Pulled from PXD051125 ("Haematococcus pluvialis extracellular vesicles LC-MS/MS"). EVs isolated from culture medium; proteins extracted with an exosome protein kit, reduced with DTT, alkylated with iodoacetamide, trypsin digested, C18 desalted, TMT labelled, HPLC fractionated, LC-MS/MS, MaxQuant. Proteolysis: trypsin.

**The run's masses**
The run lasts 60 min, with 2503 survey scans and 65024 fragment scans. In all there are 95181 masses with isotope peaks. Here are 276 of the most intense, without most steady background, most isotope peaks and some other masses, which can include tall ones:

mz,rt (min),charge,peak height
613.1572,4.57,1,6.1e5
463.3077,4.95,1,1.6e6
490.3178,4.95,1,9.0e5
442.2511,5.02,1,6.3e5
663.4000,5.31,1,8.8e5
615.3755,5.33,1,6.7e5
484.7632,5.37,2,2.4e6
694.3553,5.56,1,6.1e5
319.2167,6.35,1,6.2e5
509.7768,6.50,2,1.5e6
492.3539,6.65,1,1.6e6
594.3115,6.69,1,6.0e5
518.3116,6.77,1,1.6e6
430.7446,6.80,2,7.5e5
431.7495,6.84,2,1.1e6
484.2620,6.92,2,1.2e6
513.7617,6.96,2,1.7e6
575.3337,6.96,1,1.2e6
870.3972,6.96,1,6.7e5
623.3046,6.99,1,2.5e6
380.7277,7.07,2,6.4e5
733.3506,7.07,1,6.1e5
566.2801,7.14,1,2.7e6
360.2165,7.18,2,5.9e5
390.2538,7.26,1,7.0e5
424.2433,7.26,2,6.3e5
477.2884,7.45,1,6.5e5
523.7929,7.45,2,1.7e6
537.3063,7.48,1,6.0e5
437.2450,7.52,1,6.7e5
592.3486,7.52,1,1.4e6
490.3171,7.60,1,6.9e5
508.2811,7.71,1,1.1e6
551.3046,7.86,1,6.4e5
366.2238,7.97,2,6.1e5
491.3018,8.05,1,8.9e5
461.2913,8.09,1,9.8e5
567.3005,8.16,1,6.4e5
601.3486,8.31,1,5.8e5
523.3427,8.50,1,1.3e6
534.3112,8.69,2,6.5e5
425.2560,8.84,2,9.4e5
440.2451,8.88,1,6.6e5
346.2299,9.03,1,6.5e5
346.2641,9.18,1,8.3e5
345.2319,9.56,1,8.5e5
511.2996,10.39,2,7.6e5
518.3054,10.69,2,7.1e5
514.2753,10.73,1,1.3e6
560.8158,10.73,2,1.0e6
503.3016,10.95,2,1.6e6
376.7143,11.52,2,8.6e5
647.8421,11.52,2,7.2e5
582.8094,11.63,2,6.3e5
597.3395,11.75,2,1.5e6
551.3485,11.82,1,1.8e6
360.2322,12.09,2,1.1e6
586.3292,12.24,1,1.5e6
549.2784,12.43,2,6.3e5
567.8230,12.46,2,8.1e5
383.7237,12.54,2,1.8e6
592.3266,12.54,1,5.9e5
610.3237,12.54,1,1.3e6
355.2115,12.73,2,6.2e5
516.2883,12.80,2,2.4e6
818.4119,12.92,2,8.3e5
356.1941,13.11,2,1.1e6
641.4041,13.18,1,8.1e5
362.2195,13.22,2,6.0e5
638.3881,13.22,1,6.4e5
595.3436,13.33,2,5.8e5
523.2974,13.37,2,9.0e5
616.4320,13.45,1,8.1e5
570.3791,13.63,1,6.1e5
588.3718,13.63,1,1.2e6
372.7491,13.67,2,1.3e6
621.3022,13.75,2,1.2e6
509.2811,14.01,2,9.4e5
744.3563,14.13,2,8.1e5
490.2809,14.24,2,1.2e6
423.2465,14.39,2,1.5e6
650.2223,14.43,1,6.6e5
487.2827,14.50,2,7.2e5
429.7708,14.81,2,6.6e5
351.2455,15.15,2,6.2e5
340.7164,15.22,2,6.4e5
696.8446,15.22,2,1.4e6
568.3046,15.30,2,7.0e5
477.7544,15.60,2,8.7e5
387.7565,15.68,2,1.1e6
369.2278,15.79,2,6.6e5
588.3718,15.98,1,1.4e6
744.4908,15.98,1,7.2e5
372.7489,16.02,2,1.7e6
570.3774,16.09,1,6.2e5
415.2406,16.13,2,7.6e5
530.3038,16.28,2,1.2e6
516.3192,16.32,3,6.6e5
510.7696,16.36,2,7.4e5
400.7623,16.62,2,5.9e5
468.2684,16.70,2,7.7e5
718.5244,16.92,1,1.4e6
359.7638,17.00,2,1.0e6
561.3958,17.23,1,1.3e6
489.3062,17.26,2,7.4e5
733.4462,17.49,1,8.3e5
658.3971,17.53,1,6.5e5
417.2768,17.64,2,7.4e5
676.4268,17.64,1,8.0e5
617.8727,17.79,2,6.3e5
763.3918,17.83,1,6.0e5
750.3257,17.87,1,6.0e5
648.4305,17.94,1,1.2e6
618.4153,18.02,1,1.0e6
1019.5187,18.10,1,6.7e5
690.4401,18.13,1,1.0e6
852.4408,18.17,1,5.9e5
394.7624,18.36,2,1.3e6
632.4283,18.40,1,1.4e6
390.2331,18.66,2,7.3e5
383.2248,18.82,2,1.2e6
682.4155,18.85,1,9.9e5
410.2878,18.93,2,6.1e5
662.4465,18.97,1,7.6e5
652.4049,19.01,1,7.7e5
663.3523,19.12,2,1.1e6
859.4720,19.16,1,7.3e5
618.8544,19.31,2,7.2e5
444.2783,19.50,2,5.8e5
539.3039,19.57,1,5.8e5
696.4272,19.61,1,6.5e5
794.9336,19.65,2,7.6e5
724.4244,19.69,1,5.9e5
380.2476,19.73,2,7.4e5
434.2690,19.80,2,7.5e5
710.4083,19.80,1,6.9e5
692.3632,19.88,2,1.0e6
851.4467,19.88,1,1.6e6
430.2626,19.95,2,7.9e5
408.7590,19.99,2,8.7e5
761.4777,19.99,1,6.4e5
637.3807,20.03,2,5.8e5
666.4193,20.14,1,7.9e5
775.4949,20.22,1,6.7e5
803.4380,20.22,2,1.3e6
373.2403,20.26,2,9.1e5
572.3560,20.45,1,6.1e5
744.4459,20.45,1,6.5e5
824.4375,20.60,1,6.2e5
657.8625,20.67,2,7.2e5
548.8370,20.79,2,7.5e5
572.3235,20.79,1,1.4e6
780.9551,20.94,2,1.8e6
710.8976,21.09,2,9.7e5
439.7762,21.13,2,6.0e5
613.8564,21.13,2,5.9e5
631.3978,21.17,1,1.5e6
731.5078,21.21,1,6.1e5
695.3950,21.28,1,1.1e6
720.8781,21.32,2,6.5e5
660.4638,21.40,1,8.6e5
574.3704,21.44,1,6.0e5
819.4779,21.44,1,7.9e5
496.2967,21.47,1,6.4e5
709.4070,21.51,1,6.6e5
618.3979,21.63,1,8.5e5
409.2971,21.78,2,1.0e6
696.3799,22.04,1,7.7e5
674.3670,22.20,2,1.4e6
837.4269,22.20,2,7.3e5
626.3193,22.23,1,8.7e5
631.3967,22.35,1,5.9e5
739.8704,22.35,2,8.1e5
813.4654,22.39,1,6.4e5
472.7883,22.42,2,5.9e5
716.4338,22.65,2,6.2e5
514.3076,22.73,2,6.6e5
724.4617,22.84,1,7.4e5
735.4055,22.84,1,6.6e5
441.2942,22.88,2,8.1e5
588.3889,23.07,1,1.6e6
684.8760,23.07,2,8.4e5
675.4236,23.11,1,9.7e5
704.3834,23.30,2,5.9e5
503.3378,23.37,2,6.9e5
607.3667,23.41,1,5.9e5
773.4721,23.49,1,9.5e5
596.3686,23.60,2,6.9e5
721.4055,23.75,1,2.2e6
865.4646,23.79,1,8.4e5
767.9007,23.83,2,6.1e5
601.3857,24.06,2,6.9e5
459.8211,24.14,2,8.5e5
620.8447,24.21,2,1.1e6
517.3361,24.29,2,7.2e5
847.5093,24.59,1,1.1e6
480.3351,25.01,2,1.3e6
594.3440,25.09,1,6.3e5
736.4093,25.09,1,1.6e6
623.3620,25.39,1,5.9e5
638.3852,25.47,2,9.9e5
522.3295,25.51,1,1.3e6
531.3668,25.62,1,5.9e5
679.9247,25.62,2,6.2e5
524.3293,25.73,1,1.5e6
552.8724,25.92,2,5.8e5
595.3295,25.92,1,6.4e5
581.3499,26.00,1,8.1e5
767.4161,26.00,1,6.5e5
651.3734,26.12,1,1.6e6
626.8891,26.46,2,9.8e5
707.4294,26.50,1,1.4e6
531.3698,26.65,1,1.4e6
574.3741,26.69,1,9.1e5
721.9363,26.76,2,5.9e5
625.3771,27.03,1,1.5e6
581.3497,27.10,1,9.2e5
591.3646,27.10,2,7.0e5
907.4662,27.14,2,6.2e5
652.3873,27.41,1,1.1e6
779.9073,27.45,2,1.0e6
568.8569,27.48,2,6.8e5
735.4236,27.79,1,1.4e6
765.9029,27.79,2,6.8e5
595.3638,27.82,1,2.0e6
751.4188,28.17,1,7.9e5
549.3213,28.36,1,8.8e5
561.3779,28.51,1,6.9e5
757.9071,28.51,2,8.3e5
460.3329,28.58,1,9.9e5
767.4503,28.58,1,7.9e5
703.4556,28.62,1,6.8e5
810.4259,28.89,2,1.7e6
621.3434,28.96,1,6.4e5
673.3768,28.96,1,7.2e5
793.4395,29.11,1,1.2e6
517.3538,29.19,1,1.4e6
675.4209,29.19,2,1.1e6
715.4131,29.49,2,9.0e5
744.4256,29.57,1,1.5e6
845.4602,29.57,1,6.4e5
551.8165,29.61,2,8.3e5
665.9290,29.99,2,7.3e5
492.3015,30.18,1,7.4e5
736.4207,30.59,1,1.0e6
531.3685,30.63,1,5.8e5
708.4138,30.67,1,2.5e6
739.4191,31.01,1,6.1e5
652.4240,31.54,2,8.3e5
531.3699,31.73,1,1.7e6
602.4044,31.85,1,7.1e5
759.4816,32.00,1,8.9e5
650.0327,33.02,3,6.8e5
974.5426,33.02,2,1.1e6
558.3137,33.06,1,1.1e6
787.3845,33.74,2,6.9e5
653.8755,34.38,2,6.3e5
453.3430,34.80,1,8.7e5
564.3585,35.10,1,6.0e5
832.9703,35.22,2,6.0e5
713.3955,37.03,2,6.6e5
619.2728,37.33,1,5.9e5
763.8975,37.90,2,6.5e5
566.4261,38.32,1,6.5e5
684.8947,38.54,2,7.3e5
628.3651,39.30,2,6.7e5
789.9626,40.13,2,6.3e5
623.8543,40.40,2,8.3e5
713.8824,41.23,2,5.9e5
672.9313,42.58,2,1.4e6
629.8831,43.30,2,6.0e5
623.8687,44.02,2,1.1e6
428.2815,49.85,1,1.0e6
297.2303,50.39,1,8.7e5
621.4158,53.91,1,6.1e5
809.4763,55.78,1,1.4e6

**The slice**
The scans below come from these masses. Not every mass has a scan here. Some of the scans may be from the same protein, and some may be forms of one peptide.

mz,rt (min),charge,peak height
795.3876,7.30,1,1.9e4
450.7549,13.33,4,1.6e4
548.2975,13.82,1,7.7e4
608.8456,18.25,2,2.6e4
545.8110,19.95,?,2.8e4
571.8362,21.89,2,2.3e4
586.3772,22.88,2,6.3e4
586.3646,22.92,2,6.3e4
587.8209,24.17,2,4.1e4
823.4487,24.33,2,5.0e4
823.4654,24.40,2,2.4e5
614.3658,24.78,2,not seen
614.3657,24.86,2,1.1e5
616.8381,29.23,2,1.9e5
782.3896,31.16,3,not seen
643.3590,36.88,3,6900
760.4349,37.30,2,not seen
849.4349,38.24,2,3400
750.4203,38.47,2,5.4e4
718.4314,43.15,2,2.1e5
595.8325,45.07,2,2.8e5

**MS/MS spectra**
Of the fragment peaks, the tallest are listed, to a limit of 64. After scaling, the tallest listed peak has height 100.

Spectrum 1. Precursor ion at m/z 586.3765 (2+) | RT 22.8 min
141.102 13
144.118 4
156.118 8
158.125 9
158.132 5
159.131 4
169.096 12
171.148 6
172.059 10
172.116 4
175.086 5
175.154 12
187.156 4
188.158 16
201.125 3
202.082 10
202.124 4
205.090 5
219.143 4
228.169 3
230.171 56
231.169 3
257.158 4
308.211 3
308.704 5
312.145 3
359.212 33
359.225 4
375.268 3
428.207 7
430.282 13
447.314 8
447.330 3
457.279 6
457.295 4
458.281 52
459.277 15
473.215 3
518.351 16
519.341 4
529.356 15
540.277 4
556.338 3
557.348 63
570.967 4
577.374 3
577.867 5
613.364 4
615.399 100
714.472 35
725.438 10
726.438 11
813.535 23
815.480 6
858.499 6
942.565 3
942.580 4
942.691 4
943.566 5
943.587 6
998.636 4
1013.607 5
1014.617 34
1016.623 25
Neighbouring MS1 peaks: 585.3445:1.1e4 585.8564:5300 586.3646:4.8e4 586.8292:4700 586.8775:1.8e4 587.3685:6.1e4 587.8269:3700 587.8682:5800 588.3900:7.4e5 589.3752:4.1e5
Putative peptide: (tmt)-EVVPAAK(tmt) - highly likely
Fragment annotation:
m/z 141.102: PA-CO internal
m/z 169.096: PA internal
m/z 230.171: intact tag
m/z 308.211: y4^2
m/z 359.212: b1
m/z 430.282: a2
m/z 447.314: y2
m/z 458.281: b2
m/z 518.351: y3
m/z 529.356: a3
m/z 557.348: b3
m/z 577.374: precursor-H2O^2
m/z 577.867: precursor-NH3^2
m/z 615.399: y4
m/z 714.472: y5
m/z 725.438: b5
m/z 813.535: y6

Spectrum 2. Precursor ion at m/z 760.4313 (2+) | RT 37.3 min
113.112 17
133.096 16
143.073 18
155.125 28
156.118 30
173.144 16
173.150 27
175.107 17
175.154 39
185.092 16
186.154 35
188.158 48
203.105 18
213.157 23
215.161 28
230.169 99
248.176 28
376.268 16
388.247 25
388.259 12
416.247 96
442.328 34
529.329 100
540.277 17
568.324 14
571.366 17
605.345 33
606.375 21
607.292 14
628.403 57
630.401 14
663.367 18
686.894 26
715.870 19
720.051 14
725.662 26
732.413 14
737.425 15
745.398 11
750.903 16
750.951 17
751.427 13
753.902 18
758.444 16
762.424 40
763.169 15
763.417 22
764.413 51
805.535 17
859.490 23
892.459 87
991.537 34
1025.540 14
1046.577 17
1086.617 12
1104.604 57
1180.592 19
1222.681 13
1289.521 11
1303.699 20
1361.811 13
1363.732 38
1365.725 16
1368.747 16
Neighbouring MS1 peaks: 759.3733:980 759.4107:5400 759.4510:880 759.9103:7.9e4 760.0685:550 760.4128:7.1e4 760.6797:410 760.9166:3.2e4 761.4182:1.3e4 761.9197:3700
Putative peptide: (tmt)-WLVETGGGDK(tmt) - almost certain
Fragment annotation:
m/z 230.169: intact tag
m/z 388.259: a1
m/z 416.247: b1
m/z 529.329: b2
m/z 605.345: y4
m/z 628.403: b3
m/z 745.398: y6-H2O
m/z 751.427: precursor-H2O^2
m/z 763.417: y6
m/z 892.459: y7
m/z 991.537: y8
m/z 1086.617: y9-H2O
m/z 1104.604: y9

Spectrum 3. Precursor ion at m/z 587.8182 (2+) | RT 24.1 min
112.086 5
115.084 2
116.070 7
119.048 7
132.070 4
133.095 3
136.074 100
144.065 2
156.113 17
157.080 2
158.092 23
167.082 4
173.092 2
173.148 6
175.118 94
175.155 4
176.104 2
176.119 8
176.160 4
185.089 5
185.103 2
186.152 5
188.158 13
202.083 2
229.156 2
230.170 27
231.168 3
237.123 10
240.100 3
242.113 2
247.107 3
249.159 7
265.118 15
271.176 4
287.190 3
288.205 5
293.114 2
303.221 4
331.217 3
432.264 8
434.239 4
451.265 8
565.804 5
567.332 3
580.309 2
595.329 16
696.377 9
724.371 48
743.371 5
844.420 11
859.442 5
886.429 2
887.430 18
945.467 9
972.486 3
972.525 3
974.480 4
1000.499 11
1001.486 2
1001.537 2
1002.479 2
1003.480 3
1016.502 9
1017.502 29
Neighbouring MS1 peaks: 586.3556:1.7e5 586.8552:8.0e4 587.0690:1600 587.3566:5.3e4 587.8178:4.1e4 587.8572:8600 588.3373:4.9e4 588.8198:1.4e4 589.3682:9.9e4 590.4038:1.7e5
Putative peptide: (tmt)-TTYEYLR - almost certain
Fragment annotation:
m/z 112.086: imm. R-NH3
m/z 136.074: imm. Y
m/z 158.092: y1-NH3
m/z 175.118: y1
m/z 230.170: intact tag
m/z 237.123: TY-CO internal
m/z 247.107: TY-H2O internal
m/z 265.118: TY internal
m/z 271.176: y2-NH3
m/z 288.205: y2
m/z 293.114: YE internal
m/z 303.221: a1
m/z 331.217: b1
m/z 432.264: b2
m/z 434.239: y3-NH3
m/z 451.265: y3
m/z 567.332: a3
m/z 580.309: y4
m/z 595.329: b3
m/z 696.377: a4
m/z 724.371: b4
m/z 743.371: y5
m/z 844.420: y6
m/z 859.442: a5
m/z 887.430: b5

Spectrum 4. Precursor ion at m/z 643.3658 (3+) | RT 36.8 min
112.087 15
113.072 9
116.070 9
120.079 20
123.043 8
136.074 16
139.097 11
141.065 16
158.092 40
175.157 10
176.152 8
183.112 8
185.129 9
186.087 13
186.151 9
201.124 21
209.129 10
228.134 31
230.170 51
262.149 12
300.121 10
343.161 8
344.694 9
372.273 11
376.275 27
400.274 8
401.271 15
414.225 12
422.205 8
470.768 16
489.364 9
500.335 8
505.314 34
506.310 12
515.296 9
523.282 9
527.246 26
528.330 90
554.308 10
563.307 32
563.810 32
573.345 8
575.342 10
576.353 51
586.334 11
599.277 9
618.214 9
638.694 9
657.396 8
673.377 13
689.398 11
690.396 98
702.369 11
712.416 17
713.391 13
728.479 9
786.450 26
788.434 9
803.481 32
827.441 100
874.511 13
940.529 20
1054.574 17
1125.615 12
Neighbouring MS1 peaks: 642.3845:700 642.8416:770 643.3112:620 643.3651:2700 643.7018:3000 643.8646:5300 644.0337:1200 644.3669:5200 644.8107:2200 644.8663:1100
Putative peptide: (tmt)-GIQPSDLNALNAEK(tmt) - almost certain
Fragment annotation:
m/z 158.092: NA-CO internal
m/z 185.129: AL internal
m/z 186.087: NA internal
m/z 228.134: LN internal
m/z 230.170: intact tag
m/z 343.161: DLN internal
m/z 376.275: y1
m/z 400.274: b2
m/z 500.335: a3
m/z 505.314: y2
m/z 527.246: PSDLN internal
m/z 528.330: b3
m/z 576.353: y3
m/z 673.377: y4-NH3
m/z 690.396: y4
m/z 712.416: b5
m/z 786.450: y5-NH3
m/z 803.481: y5
m/z 827.441: b6
m/z 874.511: y6
m/z 940.529: b7
m/z 1054.574: b8
m/z 1125.615: b9

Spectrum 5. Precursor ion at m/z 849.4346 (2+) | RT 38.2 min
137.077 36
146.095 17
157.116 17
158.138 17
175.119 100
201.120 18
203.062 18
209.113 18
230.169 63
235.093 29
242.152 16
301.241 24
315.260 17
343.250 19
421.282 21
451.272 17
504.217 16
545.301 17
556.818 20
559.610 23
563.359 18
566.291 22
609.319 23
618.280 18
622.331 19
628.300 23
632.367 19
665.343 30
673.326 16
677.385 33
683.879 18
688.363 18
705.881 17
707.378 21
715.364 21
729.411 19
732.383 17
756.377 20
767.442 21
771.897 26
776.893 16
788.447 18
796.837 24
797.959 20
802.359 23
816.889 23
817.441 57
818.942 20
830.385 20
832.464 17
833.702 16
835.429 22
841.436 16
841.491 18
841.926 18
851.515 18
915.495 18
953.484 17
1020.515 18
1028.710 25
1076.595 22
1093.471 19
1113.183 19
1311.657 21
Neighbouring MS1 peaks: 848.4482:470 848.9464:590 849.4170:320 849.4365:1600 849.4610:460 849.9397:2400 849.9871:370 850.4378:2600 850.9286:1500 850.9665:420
Putative peptide: (tmt)-LSGMQASDIDIYR - highly likely
Fragment annotation:
m/z 175.119: y1
m/z 230.169: intact tag
m/z 315.260: a1
m/z 343.250: b1
m/z 566.291: y4
m/z 817.441: b6

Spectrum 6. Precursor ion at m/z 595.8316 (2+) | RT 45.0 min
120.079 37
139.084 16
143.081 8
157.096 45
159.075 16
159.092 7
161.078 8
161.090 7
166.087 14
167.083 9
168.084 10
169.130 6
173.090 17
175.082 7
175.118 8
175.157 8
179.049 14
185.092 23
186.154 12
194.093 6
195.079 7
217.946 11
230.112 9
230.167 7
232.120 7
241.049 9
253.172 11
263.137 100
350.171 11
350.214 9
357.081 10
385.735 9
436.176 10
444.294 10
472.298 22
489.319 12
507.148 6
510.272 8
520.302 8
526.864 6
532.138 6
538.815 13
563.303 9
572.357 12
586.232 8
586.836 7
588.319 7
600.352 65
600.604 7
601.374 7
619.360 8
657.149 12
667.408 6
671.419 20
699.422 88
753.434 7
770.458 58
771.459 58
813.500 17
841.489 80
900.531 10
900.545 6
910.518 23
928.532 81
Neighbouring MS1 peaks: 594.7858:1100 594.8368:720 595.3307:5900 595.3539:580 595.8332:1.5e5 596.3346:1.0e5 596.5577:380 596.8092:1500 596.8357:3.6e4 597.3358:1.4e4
Putative peptide: (tmt)-LEQVAASPF - almost certain
Fragment annotation:
m/z 120.079: imm. F
m/z 143.081: AA internal
m/z 157.096: SP-CO internal
m/z 159.075: AS internal
m/z 166.087: y1
m/z 167.083: SP-H2O internal
m/z 185.092: SP internal
m/z 230.112: AAS internal
m/z 230.167: intact tag
m/z 263.137: y2
m/z 350.171: y3
m/z 444.294: a2
m/z 472.298: b2
m/z 572.357: a3
m/z 586.836: precursor-H2O^2
m/z 600.352: b3
m/z 699.422: b4
m/z 753.434: b5-NH3
m/z 770.458: b5
m/z 813.500: a6
m/z 841.489: b6
m/z 900.531: a7
m/z 910.518: b7-H2O
m/z 928.532: b7

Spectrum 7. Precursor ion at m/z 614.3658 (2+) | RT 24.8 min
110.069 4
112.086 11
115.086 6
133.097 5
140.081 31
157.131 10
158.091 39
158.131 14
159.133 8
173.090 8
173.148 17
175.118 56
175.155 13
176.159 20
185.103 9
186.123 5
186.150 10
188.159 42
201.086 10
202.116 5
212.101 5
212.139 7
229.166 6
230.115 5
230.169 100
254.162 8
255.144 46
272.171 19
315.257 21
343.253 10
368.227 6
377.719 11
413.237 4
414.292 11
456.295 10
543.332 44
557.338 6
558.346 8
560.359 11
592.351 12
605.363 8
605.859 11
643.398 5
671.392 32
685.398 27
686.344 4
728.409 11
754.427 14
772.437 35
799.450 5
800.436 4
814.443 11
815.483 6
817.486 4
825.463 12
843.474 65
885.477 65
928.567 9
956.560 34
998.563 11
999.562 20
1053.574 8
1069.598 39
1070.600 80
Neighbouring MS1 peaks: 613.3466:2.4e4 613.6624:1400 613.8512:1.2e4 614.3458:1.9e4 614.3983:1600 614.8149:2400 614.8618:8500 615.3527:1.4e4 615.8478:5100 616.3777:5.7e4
Putative peptide: (tmt)-IAEQTALPR - almost certain
Fragment annotation:
m/z 112.086: imm. R-NH3
m/z 158.091: y1-NH3
m/z 173.090: TA internal
m/z 175.118: y1
m/z 201.086: AE internal
m/z 202.116: QT-CO internal
m/z 212.101: QT-H2O internal
m/z 230.115: QT internal
m/z 230.169: intact tag
m/z 254.162: y2-H2O
m/z 255.144: y2-NH3
m/z 272.171: y2
m/z 315.257: a1
m/z 343.253: b1
m/z 368.227: y3-NH3
m/z 414.292: b2
m/z 456.295: y4
m/z 543.332: b3
m/z 557.338: y5
m/z 605.363: precursor-H2O^2
m/z 605.859: precursor-NH3^2
m/z 643.398: a4
m/z 671.392: b4
m/z 685.398: y6
m/z 754.427: b5-H2O
m/z 772.437: b5
m/z 814.443: y7
m/z 815.483: a6
m/z 825.463: b6-H2O
m/z 843.474: b6
m/z 885.477: y8
m/z 928.567: a7
m/z 956.560: b7

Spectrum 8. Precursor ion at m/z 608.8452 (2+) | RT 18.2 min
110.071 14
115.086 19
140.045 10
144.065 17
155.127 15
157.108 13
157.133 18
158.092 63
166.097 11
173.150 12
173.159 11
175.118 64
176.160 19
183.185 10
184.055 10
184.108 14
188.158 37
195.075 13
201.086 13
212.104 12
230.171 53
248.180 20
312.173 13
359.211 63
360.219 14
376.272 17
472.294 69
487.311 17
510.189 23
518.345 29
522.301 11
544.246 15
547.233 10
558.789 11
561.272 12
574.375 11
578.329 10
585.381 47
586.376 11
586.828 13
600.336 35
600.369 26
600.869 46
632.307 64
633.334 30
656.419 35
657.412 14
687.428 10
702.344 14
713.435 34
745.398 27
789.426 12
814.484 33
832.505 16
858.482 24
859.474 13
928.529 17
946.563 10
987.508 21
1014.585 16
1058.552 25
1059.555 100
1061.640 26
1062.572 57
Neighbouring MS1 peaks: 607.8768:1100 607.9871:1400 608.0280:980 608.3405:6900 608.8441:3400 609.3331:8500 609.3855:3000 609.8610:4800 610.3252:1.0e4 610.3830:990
Putative peptide: (tmt)-EIIAGTNNR - almost certain
Fragment annotation:
m/z 157.108: y1-H2O
m/z 158.092: y1-NH3
m/z 175.118: y1
m/z 230.171: intact tag
m/z 359.211: b1
m/z 472.294: b2
m/z 544.246: y5-NH3
m/z 561.272: y5
m/z 585.381: b3
m/z 600.336: precursor-NH3^2
m/z 632.307: y6
m/z 656.419: b4
m/z 713.435: b5
m/z 745.398: y7
m/z 814.484: b6
m/z 858.482: y8
m/z 928.529: b7

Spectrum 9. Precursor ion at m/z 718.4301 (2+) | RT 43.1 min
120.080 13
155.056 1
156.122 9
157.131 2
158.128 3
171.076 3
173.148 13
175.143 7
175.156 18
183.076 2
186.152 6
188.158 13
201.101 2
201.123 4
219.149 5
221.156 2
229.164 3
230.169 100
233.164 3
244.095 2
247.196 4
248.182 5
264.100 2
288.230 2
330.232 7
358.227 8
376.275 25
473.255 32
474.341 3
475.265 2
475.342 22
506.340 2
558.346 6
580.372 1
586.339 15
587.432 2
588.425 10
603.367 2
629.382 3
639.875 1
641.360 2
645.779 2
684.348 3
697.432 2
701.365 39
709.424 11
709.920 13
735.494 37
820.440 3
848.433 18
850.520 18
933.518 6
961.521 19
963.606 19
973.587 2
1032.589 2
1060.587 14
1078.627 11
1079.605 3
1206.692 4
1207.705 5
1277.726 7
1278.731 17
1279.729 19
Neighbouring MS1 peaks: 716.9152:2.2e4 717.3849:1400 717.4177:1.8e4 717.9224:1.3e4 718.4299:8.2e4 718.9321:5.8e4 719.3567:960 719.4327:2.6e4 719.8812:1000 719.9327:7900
Putative peptide: (tmt)-QDLDFIVK(tmt) - almost certain
Fragment annotation:
m/z 120.080: imm. F
m/z 230.169: intact tag
m/z 330.232: a1
m/z 358.227: b1
m/z 376.275: y1
m/z 473.255: b2
m/z 475.342: y2
m/z 558.346: a3
m/z 586.339: b3
m/z 588.425: y3
m/z 701.365: b4
m/z 709.424: precursor-H2O^2
m/z 709.920: precursor-NH3^2
m/z 735.494: y4
m/z 820.440: a5
m/z 848.433: b5
m/z 850.520: y5
m/z 933.518: a6
m/z 961.521: b6
m/z 963.606: y6
m/z 1032.589: a7
m/z 1060.587: b7
m/z 1078.627: y7

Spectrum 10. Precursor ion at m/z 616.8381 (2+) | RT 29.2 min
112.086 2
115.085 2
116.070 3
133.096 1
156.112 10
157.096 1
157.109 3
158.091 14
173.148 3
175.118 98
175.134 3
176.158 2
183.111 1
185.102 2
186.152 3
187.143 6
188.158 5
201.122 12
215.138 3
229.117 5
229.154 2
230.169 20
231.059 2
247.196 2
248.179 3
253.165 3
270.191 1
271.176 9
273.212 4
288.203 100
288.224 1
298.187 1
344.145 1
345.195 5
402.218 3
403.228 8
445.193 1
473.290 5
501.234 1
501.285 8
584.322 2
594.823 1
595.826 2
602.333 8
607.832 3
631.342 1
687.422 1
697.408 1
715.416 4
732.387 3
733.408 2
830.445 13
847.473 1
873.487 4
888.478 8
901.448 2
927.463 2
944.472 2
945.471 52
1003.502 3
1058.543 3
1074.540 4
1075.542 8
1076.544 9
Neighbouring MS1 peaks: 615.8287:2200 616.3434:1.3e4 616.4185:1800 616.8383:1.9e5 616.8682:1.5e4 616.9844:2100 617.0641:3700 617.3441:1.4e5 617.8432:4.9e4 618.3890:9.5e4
Putative peptide: (tmt)-DGVTLDDIR - almost certain
Fragment annotation:
m/z 112.086: imm. R-NH3
m/z 157.096: GV internal
m/z 157.109: y1-H2O
m/z 158.091: y1-NH3
m/z 175.118: y1
m/z 183.111: VT-H2O internal
m/z 187.143: TL-CO internal
m/z 201.122: VT internal
m/z 215.138: TL internal
m/z 229.117: LD internal
m/z 230.169: intact tag
m/z 231.059: DD internal
m/z 270.191: y2-H2O
m/z 271.176: y2-NH3
m/z 288.203: y2
m/z 344.145: LDD internal
m/z 345.195: b1
m/z 402.218: b2
m/z 403.228: y3
m/z 445.193: TLDD internal
m/z 473.290: a3
m/z 501.234: y4-NH3
m/z 501.285: b3
m/z 584.322: b4-H2O
m/z 602.333: b4
m/z 607.832: precursor-H2O^2
m/z 631.342: y5
m/z 687.422: a5
m/z 697.408: b5-H2O
m/z 715.416: b5
m/z 732.387: y6
m/z 830.445: b6
m/z 888.478: y8
m/z 927.463: b7-H2O
m/z 945.471: b7

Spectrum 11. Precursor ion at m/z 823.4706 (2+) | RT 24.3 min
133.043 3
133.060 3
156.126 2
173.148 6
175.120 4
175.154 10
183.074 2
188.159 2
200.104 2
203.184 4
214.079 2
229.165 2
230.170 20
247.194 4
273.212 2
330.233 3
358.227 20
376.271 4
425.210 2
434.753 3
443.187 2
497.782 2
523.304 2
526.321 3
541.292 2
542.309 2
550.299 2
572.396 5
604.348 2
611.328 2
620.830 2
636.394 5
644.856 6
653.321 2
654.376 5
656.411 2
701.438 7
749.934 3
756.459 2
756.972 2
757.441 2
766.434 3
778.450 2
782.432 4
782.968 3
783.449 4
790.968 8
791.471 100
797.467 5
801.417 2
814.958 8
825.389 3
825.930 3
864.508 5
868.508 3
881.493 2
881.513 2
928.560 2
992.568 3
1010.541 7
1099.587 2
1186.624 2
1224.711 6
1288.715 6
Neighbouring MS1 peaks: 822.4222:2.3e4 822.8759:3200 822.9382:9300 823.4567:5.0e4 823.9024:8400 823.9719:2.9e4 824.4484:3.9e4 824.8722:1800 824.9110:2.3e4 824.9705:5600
Putative peptide: (tmt)-QPAQQVELM(ox)K(tmt) - almost certain
Fragment annotation:
m/z 230.170: intact tag
m/z 330.233: a1
m/z 358.227: b1
m/z 376.271: y1
m/z 523.304: y2
m/z 526.321: b3
m/z 572.396: y3-CH4SO
m/z 636.394: y3
m/z 644.856: y9^2
m/z 653.321: PAQQVE internal
m/z 654.376: b4
m/z 701.438: y4-CH4SO
m/z 782.432: b5
m/z 791.471: precursor-CH4SO^2
m/z 814.958: precursor-NH3^2
m/z 864.508: y5
m/z 881.513: b6
m/z 928.560: y6-CH4SO
m/z 992.568: y6
m/z 1010.541: b7
m/z 1224.711: y9-CH4SO
m/z 1288.715: y9

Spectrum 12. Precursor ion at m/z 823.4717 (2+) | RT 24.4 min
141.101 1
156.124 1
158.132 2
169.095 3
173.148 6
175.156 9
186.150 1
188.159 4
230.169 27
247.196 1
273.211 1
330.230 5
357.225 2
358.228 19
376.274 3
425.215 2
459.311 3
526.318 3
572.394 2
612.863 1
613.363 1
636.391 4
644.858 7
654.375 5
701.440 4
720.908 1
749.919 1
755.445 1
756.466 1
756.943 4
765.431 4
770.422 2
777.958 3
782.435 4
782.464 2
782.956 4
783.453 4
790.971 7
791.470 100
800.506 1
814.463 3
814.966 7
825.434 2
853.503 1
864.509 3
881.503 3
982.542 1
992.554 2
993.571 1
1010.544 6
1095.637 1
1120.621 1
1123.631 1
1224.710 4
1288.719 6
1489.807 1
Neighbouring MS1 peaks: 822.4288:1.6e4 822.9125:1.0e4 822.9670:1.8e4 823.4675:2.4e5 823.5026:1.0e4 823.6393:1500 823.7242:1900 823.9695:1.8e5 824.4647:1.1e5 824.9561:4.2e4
Same precursor as scan 11 and at about the same time. Shared peaks include scan 11's b6, b7, y1, y3, y5, y6, y9 and y9^2.
Putative peptide: (tmt)-QPAQQVELM(ox)K(tmt) - almost certain
Fragment annotation:
m/z 230.169: intact tag
m/z 330.230: a1
m/z 358.228: b1
m/z 376.274: y1
m/z 425.215: PAQQ internal
m/z 459.311: y2-CH4SO
m/z 526.318: b3
m/z 572.394: y3-CH4SO
m/z 612.863: y9-CH4SO^2
m/z 613.363: y9-CH4SO^2 iso1
m/z 636.391: y3
m/z 644.858: y9^2
m/z 654.375: b4
m/z 701.440: y4-CH4SO
m/z 765.431: y4
m/z 782.435: b5
m/z 791.470: precursor-CH4SO^2
m/z 800.506: y5-CH4SO
m/z 814.463: precursor-H2O^2
m/z 814.966: precursor-NH3^2
m/z 853.503: a6
m/z 864.509: y5
m/z 881.503: b6
m/z 992.554: y6
m/z 1010.544: b7
m/z 1095.637: a8
m/z 1120.621: y7
m/z 1123.631: b8
m/z 1224.710: y9-CH4SO
m/z 1288.719: y9

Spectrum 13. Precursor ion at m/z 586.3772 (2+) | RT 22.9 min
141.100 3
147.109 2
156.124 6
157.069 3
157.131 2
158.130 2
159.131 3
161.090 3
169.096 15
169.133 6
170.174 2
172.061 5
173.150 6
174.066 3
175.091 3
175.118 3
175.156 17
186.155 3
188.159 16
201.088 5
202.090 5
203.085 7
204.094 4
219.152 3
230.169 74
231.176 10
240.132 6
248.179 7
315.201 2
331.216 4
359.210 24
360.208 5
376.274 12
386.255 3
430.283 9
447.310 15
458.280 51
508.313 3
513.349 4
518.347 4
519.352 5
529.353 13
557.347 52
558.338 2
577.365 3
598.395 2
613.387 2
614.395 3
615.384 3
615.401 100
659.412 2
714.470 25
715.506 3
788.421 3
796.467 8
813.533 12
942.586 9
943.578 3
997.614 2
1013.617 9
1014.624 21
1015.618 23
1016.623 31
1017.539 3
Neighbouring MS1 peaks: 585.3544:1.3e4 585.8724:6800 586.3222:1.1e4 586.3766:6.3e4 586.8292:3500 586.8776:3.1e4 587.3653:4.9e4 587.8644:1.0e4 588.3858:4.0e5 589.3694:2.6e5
Same precursor as scan 1 and at about the same time. The peaks in common include that scan's b1, b2, b3, y2, y3, y4, y5 and y6.
Putative peptide: (tmt)-EVVPAAK(tmt) - almost certain
Fragment annotation:
m/z 169.096: PA internal
m/z 230.169: intact tag
m/z 240.132: PAA internal
m/z 331.216: a1
m/z 359.210: b1
m/z 376.274: y1
m/z 430.283: a2
m/z 447.310: y2
m/z 458.280: b2
m/z 518.347: y3
m/z 529.353: a3
m/z 557.347: b3
m/z 577.365: precursor-H2O^2
m/z 615.401: y4
m/z 714.470: y5
m/z 796.467: b6
m/z 813.533: y6

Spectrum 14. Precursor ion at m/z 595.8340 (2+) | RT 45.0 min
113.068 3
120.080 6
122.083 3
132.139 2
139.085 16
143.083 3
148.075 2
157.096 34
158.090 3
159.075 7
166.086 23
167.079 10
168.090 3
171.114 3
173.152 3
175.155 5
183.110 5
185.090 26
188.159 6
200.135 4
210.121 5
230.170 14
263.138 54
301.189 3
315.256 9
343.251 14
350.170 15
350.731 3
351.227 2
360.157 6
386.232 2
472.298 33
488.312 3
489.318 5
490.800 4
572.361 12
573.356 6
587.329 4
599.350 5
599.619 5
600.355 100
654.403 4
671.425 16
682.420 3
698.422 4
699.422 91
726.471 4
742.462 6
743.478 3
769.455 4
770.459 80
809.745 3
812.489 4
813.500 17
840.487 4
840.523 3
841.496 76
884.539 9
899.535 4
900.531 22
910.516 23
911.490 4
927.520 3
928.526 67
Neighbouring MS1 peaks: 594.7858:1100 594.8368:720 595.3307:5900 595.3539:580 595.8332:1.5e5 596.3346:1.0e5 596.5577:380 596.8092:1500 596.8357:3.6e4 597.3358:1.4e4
The same precursor as scan 6 and at about the same time. Recurring here: that scan's b3, b4, b5, b6, b7, y1, y2 and y3.
Putative peptide: (tmt)-LEQVAASPF - almost certain
Fragment annotation:
m/z 120.080: imm. F
m/z 143.083: AA internal
m/z 148.075: y1-H2O
m/z 157.096: SP-CO internal
m/z 159.075: AS internal
m/z 166.086: y1
m/z 171.114: VA internal
m/z 185.090: SP internal
m/z 230.170: intact tag
m/z 263.138: y2
m/z 315.256: a1
m/z 343.251: b1
m/z 350.170: y3
m/z 472.298: b2
m/z 572.361: a3
m/z 600.355: b3
m/z 671.425: a4
m/z 699.422: b4
m/z 742.462: a5
m/z 770.459: b5
m/z 813.500: a6
m/z 841.496: b6
m/z 900.531: a7
m/z 910.516: b7-H2O
m/z 928.526: b7

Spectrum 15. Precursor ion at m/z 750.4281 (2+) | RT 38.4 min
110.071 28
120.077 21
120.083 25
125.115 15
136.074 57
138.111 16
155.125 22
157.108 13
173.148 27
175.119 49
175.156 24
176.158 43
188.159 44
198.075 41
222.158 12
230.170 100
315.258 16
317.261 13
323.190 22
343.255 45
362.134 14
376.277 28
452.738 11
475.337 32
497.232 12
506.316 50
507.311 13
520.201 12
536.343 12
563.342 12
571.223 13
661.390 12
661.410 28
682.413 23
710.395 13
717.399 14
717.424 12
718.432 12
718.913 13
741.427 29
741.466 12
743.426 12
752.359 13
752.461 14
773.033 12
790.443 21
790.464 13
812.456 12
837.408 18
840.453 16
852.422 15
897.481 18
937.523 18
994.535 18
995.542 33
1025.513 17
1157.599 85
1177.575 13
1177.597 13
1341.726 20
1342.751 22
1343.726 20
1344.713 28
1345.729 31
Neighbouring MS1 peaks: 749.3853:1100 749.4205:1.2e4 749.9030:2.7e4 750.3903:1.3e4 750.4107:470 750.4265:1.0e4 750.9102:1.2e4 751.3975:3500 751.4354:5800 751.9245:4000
Putative peptide: (tmt)-IYGFEGEVK(tmt) - almost certain
Fragment annotation:
m/z 120.083: imm. F
m/z 136.074: imm. Y
m/z 230.170: intact tag
m/z 315.258: a1
m/z 343.255: b1
m/z 376.277: y1
m/z 475.337: y2
m/z 506.316: b2
m/z 563.342: b3
m/z 661.410: y4
m/z 682.413: a4
m/z 710.395: b4
m/z 741.427: precursor-H2O^2
m/z 790.443: y5
m/z 937.523: y6
m/z 994.535: y7
m/z 1025.513: b7
m/z 1157.599: y8

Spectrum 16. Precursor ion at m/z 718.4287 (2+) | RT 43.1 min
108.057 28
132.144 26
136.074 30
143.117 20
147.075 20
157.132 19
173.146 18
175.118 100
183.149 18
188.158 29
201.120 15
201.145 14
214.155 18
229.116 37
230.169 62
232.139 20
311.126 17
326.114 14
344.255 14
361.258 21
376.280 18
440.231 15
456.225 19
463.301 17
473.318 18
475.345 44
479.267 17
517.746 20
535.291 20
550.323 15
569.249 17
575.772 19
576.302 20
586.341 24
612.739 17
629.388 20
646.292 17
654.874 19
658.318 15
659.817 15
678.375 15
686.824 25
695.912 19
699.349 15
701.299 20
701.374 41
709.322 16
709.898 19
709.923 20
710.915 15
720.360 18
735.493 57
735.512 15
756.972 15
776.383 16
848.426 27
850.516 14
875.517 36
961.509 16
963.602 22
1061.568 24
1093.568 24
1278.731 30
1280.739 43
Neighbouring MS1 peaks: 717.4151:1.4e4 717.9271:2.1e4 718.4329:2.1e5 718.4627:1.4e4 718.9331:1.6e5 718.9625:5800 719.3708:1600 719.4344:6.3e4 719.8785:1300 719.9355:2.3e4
The same precursor as scan 9 and at about the same time. Recurring here: scan 9's b4, b5, b6, y1, y2, y4, y5 and y6.
Putative peptide: (tmt)-QDLDFIVK(tmt) - almost certain
Fragment annotation:
m/z 230.169: intact tag
m/z 376.280: y1
m/z 456.225: b2-NH3
m/z 475.345: y2
m/z 586.341: b3
m/z 701.374: b4
m/z 709.923: precursor-NH3^2
m/z 735.493: y4
m/z 848.426: b5
m/z 850.516: y5
m/z 961.509: b6
m/z 963.602: y6

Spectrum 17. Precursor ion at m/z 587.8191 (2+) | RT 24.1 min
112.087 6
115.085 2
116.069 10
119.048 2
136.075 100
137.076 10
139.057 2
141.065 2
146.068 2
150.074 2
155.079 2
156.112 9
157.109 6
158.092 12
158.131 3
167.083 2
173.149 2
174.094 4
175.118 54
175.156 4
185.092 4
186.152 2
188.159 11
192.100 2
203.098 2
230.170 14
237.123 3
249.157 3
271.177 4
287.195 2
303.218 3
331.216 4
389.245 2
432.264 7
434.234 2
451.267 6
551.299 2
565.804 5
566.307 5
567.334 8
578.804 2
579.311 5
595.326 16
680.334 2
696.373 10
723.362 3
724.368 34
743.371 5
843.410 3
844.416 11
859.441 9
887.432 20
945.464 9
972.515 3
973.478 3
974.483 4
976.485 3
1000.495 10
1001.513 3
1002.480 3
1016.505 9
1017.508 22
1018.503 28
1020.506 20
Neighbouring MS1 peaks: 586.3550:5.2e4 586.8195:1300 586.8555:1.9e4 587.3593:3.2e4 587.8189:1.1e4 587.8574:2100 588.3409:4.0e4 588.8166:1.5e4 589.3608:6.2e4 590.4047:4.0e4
Same precursor as scan 3 and at about the same time. Recurring here: that scan's b2, b3, b4, b5, y1, y3, y5 and y6.
Putative peptide: (tmt)-TTYEYLR - highly likely
Fragment annotation:
m/z 112.087: imm. R-NH3
m/z 136.075: imm. Y
m/z 137.076: imm. Y iso1
m/z 157.109: y1-H2O
m/z 158.092: y1-NH3
m/z 175.118: y1
m/z 230.170: intact tag
m/z 271.177: y2-NH3
m/z 303.218: a1
m/z 331.216: b1
m/z 432.264: b2
m/z 434.234: y3-NH3
m/z 451.267: y3
m/z 567.334: a3
m/z 595.326: b3
m/z 696.373: a4
m/z 724.368: b4
m/z 743.371: y5
m/z 844.416: y6
m/z 859.441: a5
m/z 887.432: b5

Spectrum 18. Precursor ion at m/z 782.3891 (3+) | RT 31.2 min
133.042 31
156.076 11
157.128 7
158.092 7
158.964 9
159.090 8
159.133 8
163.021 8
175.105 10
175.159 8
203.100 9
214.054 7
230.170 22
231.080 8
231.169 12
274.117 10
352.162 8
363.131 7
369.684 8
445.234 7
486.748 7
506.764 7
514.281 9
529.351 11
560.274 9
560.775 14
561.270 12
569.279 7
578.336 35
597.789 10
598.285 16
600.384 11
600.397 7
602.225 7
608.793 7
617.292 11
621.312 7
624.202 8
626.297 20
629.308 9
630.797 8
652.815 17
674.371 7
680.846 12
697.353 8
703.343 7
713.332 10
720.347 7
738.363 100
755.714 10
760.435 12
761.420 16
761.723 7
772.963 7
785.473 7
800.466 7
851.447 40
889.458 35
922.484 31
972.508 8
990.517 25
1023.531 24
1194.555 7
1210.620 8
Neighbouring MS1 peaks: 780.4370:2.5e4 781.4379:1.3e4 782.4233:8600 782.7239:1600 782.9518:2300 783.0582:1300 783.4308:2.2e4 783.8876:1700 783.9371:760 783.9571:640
Putative peptide: (tmt)-VLSAC(cam)ETM(ox)GGATAIC(cam)SDK(tmt) - almost certain
Fragment annotation:
m/z 133.042: imm. C(cam)
m/z 230.170: intact tag
m/z 363.131: TM(ox)GG internal
m/z 369.684: y4^2
m/z 529.351: b3
m/z 578.336: y3
m/z 600.397: b4
m/z 720.347: y4-H2O
m/z 738.363: y4
m/z 760.435: b5
m/z 851.447: y5
m/z 889.458: b6
m/z 922.484: y6
m/z 972.508: b7-H2O
m/z 990.517: b7
m/z 1023.531: y7
m/z 1194.555: b9

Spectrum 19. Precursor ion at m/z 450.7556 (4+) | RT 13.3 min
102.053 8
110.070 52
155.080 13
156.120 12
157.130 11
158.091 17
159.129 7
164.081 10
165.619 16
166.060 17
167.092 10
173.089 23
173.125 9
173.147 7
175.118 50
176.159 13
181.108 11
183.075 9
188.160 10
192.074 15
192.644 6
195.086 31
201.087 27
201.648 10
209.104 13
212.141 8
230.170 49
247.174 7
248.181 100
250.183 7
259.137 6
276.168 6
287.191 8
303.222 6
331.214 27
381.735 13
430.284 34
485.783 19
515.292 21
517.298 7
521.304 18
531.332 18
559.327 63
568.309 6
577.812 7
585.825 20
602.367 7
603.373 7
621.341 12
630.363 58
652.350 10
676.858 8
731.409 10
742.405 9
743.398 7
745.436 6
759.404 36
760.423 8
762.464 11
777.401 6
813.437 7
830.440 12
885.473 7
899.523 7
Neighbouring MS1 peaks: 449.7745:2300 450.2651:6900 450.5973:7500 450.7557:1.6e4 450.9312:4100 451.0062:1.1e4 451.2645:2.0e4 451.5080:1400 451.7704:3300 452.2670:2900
Putative peptide: no reliable match

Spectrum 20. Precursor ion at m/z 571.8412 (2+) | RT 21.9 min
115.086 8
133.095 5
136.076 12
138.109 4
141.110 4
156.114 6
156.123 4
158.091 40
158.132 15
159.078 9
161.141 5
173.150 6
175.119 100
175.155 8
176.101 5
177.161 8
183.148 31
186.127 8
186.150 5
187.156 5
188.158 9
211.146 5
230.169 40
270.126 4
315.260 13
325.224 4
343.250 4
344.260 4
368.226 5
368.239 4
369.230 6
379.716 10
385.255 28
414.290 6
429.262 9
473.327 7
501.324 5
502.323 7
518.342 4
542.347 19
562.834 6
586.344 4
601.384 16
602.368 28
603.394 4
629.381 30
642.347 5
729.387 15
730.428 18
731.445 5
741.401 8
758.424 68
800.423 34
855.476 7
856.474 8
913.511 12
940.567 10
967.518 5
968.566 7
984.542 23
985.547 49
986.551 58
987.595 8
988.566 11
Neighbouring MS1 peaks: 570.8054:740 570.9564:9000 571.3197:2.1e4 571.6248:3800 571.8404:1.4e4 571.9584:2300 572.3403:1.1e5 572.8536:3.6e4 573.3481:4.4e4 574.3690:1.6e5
Putative peptide: (tmt)-LASQEPLR - almost certain
Fragment annotation:
m/z 158.091: y1-NH3
m/z 159.078: AS internal
m/z 175.119: y1
m/z 183.148: PL-CO internal
m/z 211.146: PL internal
m/z 230.169: intact tag
m/z 315.260: a1
m/z 343.250: b1
m/z 368.226: y3-NH3
m/z 385.255: y3
m/z 414.290: b2
m/z 473.327: a3
m/z 501.324: b3
m/z 562.834: precursor-H2O^2
m/z 601.384: a4
m/z 629.381: b4
m/z 729.387: y6
m/z 730.428: a5
m/z 741.401: b5-NH3
m/z 758.424: b5
m/z 800.423: y7
m/z 855.476: b6
m/z 940.567: a7
m/z 968.566: b7

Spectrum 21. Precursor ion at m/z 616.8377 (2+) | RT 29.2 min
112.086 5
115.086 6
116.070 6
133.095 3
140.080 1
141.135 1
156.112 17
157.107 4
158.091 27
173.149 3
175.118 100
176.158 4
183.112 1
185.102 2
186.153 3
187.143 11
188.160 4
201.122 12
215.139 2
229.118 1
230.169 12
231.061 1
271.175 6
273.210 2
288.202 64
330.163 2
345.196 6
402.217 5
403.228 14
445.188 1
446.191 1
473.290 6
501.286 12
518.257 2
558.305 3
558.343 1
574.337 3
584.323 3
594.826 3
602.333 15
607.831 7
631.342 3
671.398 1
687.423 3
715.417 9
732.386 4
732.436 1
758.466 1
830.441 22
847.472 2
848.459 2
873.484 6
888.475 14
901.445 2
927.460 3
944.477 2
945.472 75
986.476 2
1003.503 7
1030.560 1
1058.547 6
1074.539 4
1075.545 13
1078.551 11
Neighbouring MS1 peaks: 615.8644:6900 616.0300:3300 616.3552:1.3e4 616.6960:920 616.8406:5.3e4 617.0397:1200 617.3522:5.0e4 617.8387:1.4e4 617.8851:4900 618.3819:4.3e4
The same precursor as scan 10 and at about the same time. Recurring here: scan 10's b6, b7, y1, y2, y3, y5, y6 and y8.
Putative peptide: (tmt)-DGVTLDDIR - almost certain
Fragment annotation:
m/z 112.086: imm. R-NH3
m/z 157.107: y1-H2O
m/z 158.091: y1-NH3
m/z 175.118: y1
m/z 183.112: VT-H2O internal
m/z 187.143: TL-CO internal
m/z 201.122: VT internal
m/z 215.139: TL internal
m/z 229.118: LD internal
m/z 230.169: intact tag
m/z 231.061: DD internal
m/z 271.175: y2-NH3
m/z 288.202: y2
m/z 330.163: TLD internal
m/z 345.196: b1
m/z 402.217: b2
m/z 403.228: y3
m/z 445.188: TLDD internal
m/z 473.290: a3
m/z 501.286: b3
m/z 518.257: y4
m/z 574.337: a4
m/z 584.323: b4-H2O
m/z 602.333: b4
m/z 607.831: precursor-H2O^2
m/z 631.342: y5
m/z 687.423: a5
m/z 715.417: b5
m/z 732.386: y6
m/z 830.441: b6
m/z 888.475: y8
m/z 927.460: b7-H2O
m/z 945.472: b7
m/z 1030.560: a8
m/z 1058.547: b8

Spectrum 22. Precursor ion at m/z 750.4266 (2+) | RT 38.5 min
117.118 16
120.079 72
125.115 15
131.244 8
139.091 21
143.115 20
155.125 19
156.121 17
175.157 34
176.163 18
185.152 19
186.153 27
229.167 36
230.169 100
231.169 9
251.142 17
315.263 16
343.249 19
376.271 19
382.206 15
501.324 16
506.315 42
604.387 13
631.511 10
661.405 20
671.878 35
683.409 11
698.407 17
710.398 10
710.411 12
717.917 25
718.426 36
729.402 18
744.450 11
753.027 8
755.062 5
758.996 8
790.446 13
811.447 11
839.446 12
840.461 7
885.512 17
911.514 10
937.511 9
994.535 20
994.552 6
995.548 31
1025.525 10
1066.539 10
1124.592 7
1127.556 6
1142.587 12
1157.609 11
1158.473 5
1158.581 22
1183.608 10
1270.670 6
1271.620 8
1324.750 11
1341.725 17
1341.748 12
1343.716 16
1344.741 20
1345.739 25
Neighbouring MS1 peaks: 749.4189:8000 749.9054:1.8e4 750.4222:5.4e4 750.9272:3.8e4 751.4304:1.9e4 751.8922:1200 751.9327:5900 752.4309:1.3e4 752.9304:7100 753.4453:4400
The same precursor as scan 15 and at about the same time. Recurring here: that scan's b4, b7, y1, y4, y5, y6, y7 and y8.
Putative peptide: (tmt)-IYGFEGEVK(tmt) - almost certain
Fragment annotation:
m/z 120.079: imm. F
m/z 230.169: intact tag
m/z 315.263: a1
m/z 343.249: b1
m/z 376.271: y1
m/z 506.315: b2
m/z 604.387: y3
m/z 661.405: y4
m/z 710.411: b4
m/z 790.446: y5
m/z 811.447: a5
m/z 839.446: b5
m/z 937.511: y6
m/z 994.535: y7
m/z 1025.525: b7
m/z 1124.592: b8
m/z 1157.609: y8

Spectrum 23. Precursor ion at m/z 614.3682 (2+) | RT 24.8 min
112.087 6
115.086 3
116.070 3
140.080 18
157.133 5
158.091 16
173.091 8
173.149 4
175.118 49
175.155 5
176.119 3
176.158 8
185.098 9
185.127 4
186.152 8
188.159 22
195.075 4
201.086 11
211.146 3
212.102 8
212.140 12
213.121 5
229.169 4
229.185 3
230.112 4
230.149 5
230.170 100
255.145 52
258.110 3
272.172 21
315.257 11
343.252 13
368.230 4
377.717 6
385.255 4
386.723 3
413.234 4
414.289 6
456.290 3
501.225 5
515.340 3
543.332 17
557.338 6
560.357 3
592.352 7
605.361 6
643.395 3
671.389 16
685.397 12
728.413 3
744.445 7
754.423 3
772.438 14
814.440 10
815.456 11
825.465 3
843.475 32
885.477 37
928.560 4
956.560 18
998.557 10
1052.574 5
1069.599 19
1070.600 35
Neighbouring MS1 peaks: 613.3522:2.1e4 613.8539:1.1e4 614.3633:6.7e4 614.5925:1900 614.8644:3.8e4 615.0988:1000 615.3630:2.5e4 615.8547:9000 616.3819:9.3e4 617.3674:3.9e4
Same precursor as scan 7 and at about the same time. Shared peaks include scan 7's b7, y1, y2, y4, y5, y6, y7 and y8.
Putative peptide: (tmt)-IAEQTALPR - almost certain
Fragment annotation:
m/z 112.087: imm. R-NH3
m/z 157.133: AL-CO internal
m/z 158.091: y1-NH3
m/z 173.091: TA internal
m/z 175.118: y1
m/z 176.119: y1 iso1
m/z 185.127: AL internal
m/z 201.086: AE internal
m/z 212.102: QT-H2O internal
m/z 230.112: QT internal
m/z 230.170: intact tag
m/z 255.145: y2-NH3
m/z 272.172: y2
m/z 315.257: a1
m/z 343.252: b1
m/z 368.230: y3-NH3
m/z 385.255: y3
m/z 414.289: b2
m/z 456.290: y4
m/z 515.340: a3
m/z 543.332: b3
m/z 557.338: y5
m/z 605.361: precursor-H2O^2
m/z 643.395: a4
m/z 671.389: b4
m/z 685.397: y6
m/z 744.445: a5
m/z 754.423: b5-H2O
m/z 772.438: b5
m/z 814.440: y7
m/z 825.465: b6-H2O
m/z 843.475: b6
m/z 885.477: y8
m/z 928.560: a7
m/z 956.560: b7

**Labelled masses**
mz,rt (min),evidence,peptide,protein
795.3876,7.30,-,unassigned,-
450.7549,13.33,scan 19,unassigned,-
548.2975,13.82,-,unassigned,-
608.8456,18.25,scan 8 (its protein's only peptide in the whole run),(tmt)-EIIAGTNNR,WD_REPEATS_REGION domain-containing protein (A0A699ZFY4) (rests on one peptide)
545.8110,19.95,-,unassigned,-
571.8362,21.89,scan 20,(tmt)-LASQEPLR,Importin N-terminal domain-containing protein (A0A699ZRI3)
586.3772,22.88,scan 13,(tmt)-EVVPAAK(tmt),Importin N-terminal domain-containing protein (A0A699ZRI3)
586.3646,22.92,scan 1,(tmt)-EVVPAAK(tmt),Importin N-terminal domain-containing protein (A0A699ZRI3)
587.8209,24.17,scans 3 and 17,(tmt)-TTYEYLR,WHEP-TRS domain-containing protein (A0A699ZV93)
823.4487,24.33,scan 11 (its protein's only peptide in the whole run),(tmt)-QPAQQVELM(ox)K(tmt),Dihydrodipicolinate reductase C-terminal domain-containing protein (A0A699YZ53) (rests on one peptide)
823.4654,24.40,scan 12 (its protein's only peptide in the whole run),(tmt)-QPAQQVELM(ox)K(tmt),Dihydrodipicolinate reductase C-terminal domain-containing protein (A0A699YZ53) (rests on one peptide)
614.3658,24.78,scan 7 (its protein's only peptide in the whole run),(tmt)-IAEQTALPR,Geranylgeranyl pyrophosphate synthase GGPPS3-3 (A0A6B9QJV7) (rests on one peptide)
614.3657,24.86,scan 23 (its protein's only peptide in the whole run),(tmt)-IAEQTALPR,Geranylgeranyl pyrophosphate synthase GGPPS3-3 (A0A6B9QJV7) (rests on one peptide)
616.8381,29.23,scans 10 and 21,(tmt)-DGVTLDDIR,Ser_thr_phosphatase domain-containing protein (A0A699ZWQ8)
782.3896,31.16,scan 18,(tmt)-VLSAC(cam)ETM(ox)GGATAIC(cam)SDK(tmt),Calcium-transporting ATPase (A0A699YU31)
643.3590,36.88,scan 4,(tmt)-GIQPSDLNALNAEK(tmt),Calcium-transporting ATPase (A0A699YU31)
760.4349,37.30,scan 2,(tmt)-WLVETGGGDK(tmt),Calcium-transporting ATPase (A0A699YU31)
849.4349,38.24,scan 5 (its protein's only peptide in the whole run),(tmt)-LSGMQASDIDIYR,ATP-dependent Clp protease proteolytic subunit (A0A699ZFV1) (rests on one peptide)
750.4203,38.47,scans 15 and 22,(tmt)-IYGFEGEVK(tmt),Ser_thr_phosphatase domain-containing protein (A0A699ZWQ8)
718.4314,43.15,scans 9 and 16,(tmt)-QDLDFIVK(tmt),WHEP-TRS domain-containing protein (A0A699ZV93)
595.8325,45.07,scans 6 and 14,(tmt)-LEQVAASPF,WHEP-TRS domain-containing protein (A0A699ZV93)

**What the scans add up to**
- Scans 1, 13 and 20: 2 peptides of Importin N-terminal domain-containing protein (HaLaN_22822, A0A699ZRI3, Haematococcus lacustris). These scans cover residues 239-246 and 425-431 of its 565 residues.
- Scans 2, 4 and 18: 3 peptides of Calcium-transporting ATPase (HaLaN_05579, A0A699YU31, Haematococcus lacustris). These scans cover residues 21-34, 301-310 and 361-378 of its 379 residues.
- Scans 3, 6, 9, 14, 16 and 17: 3 peptides of WHEP-TRS domain-containing protein (HaLaN_23867, A0A699ZV93, Haematococcus lacustris). These scans cover residues 120-126, 394-401 and 411-419 of its 444 residues.
- Scans 10, 15, 21 and 22: 2 peptides of Ser_thr_phosphatase domain-containing protein (HaLaN_25674, A0A699ZWQ8, Haematococcus lacustris). These scans cover residues 26-34 and 73-81 of its 179 residues.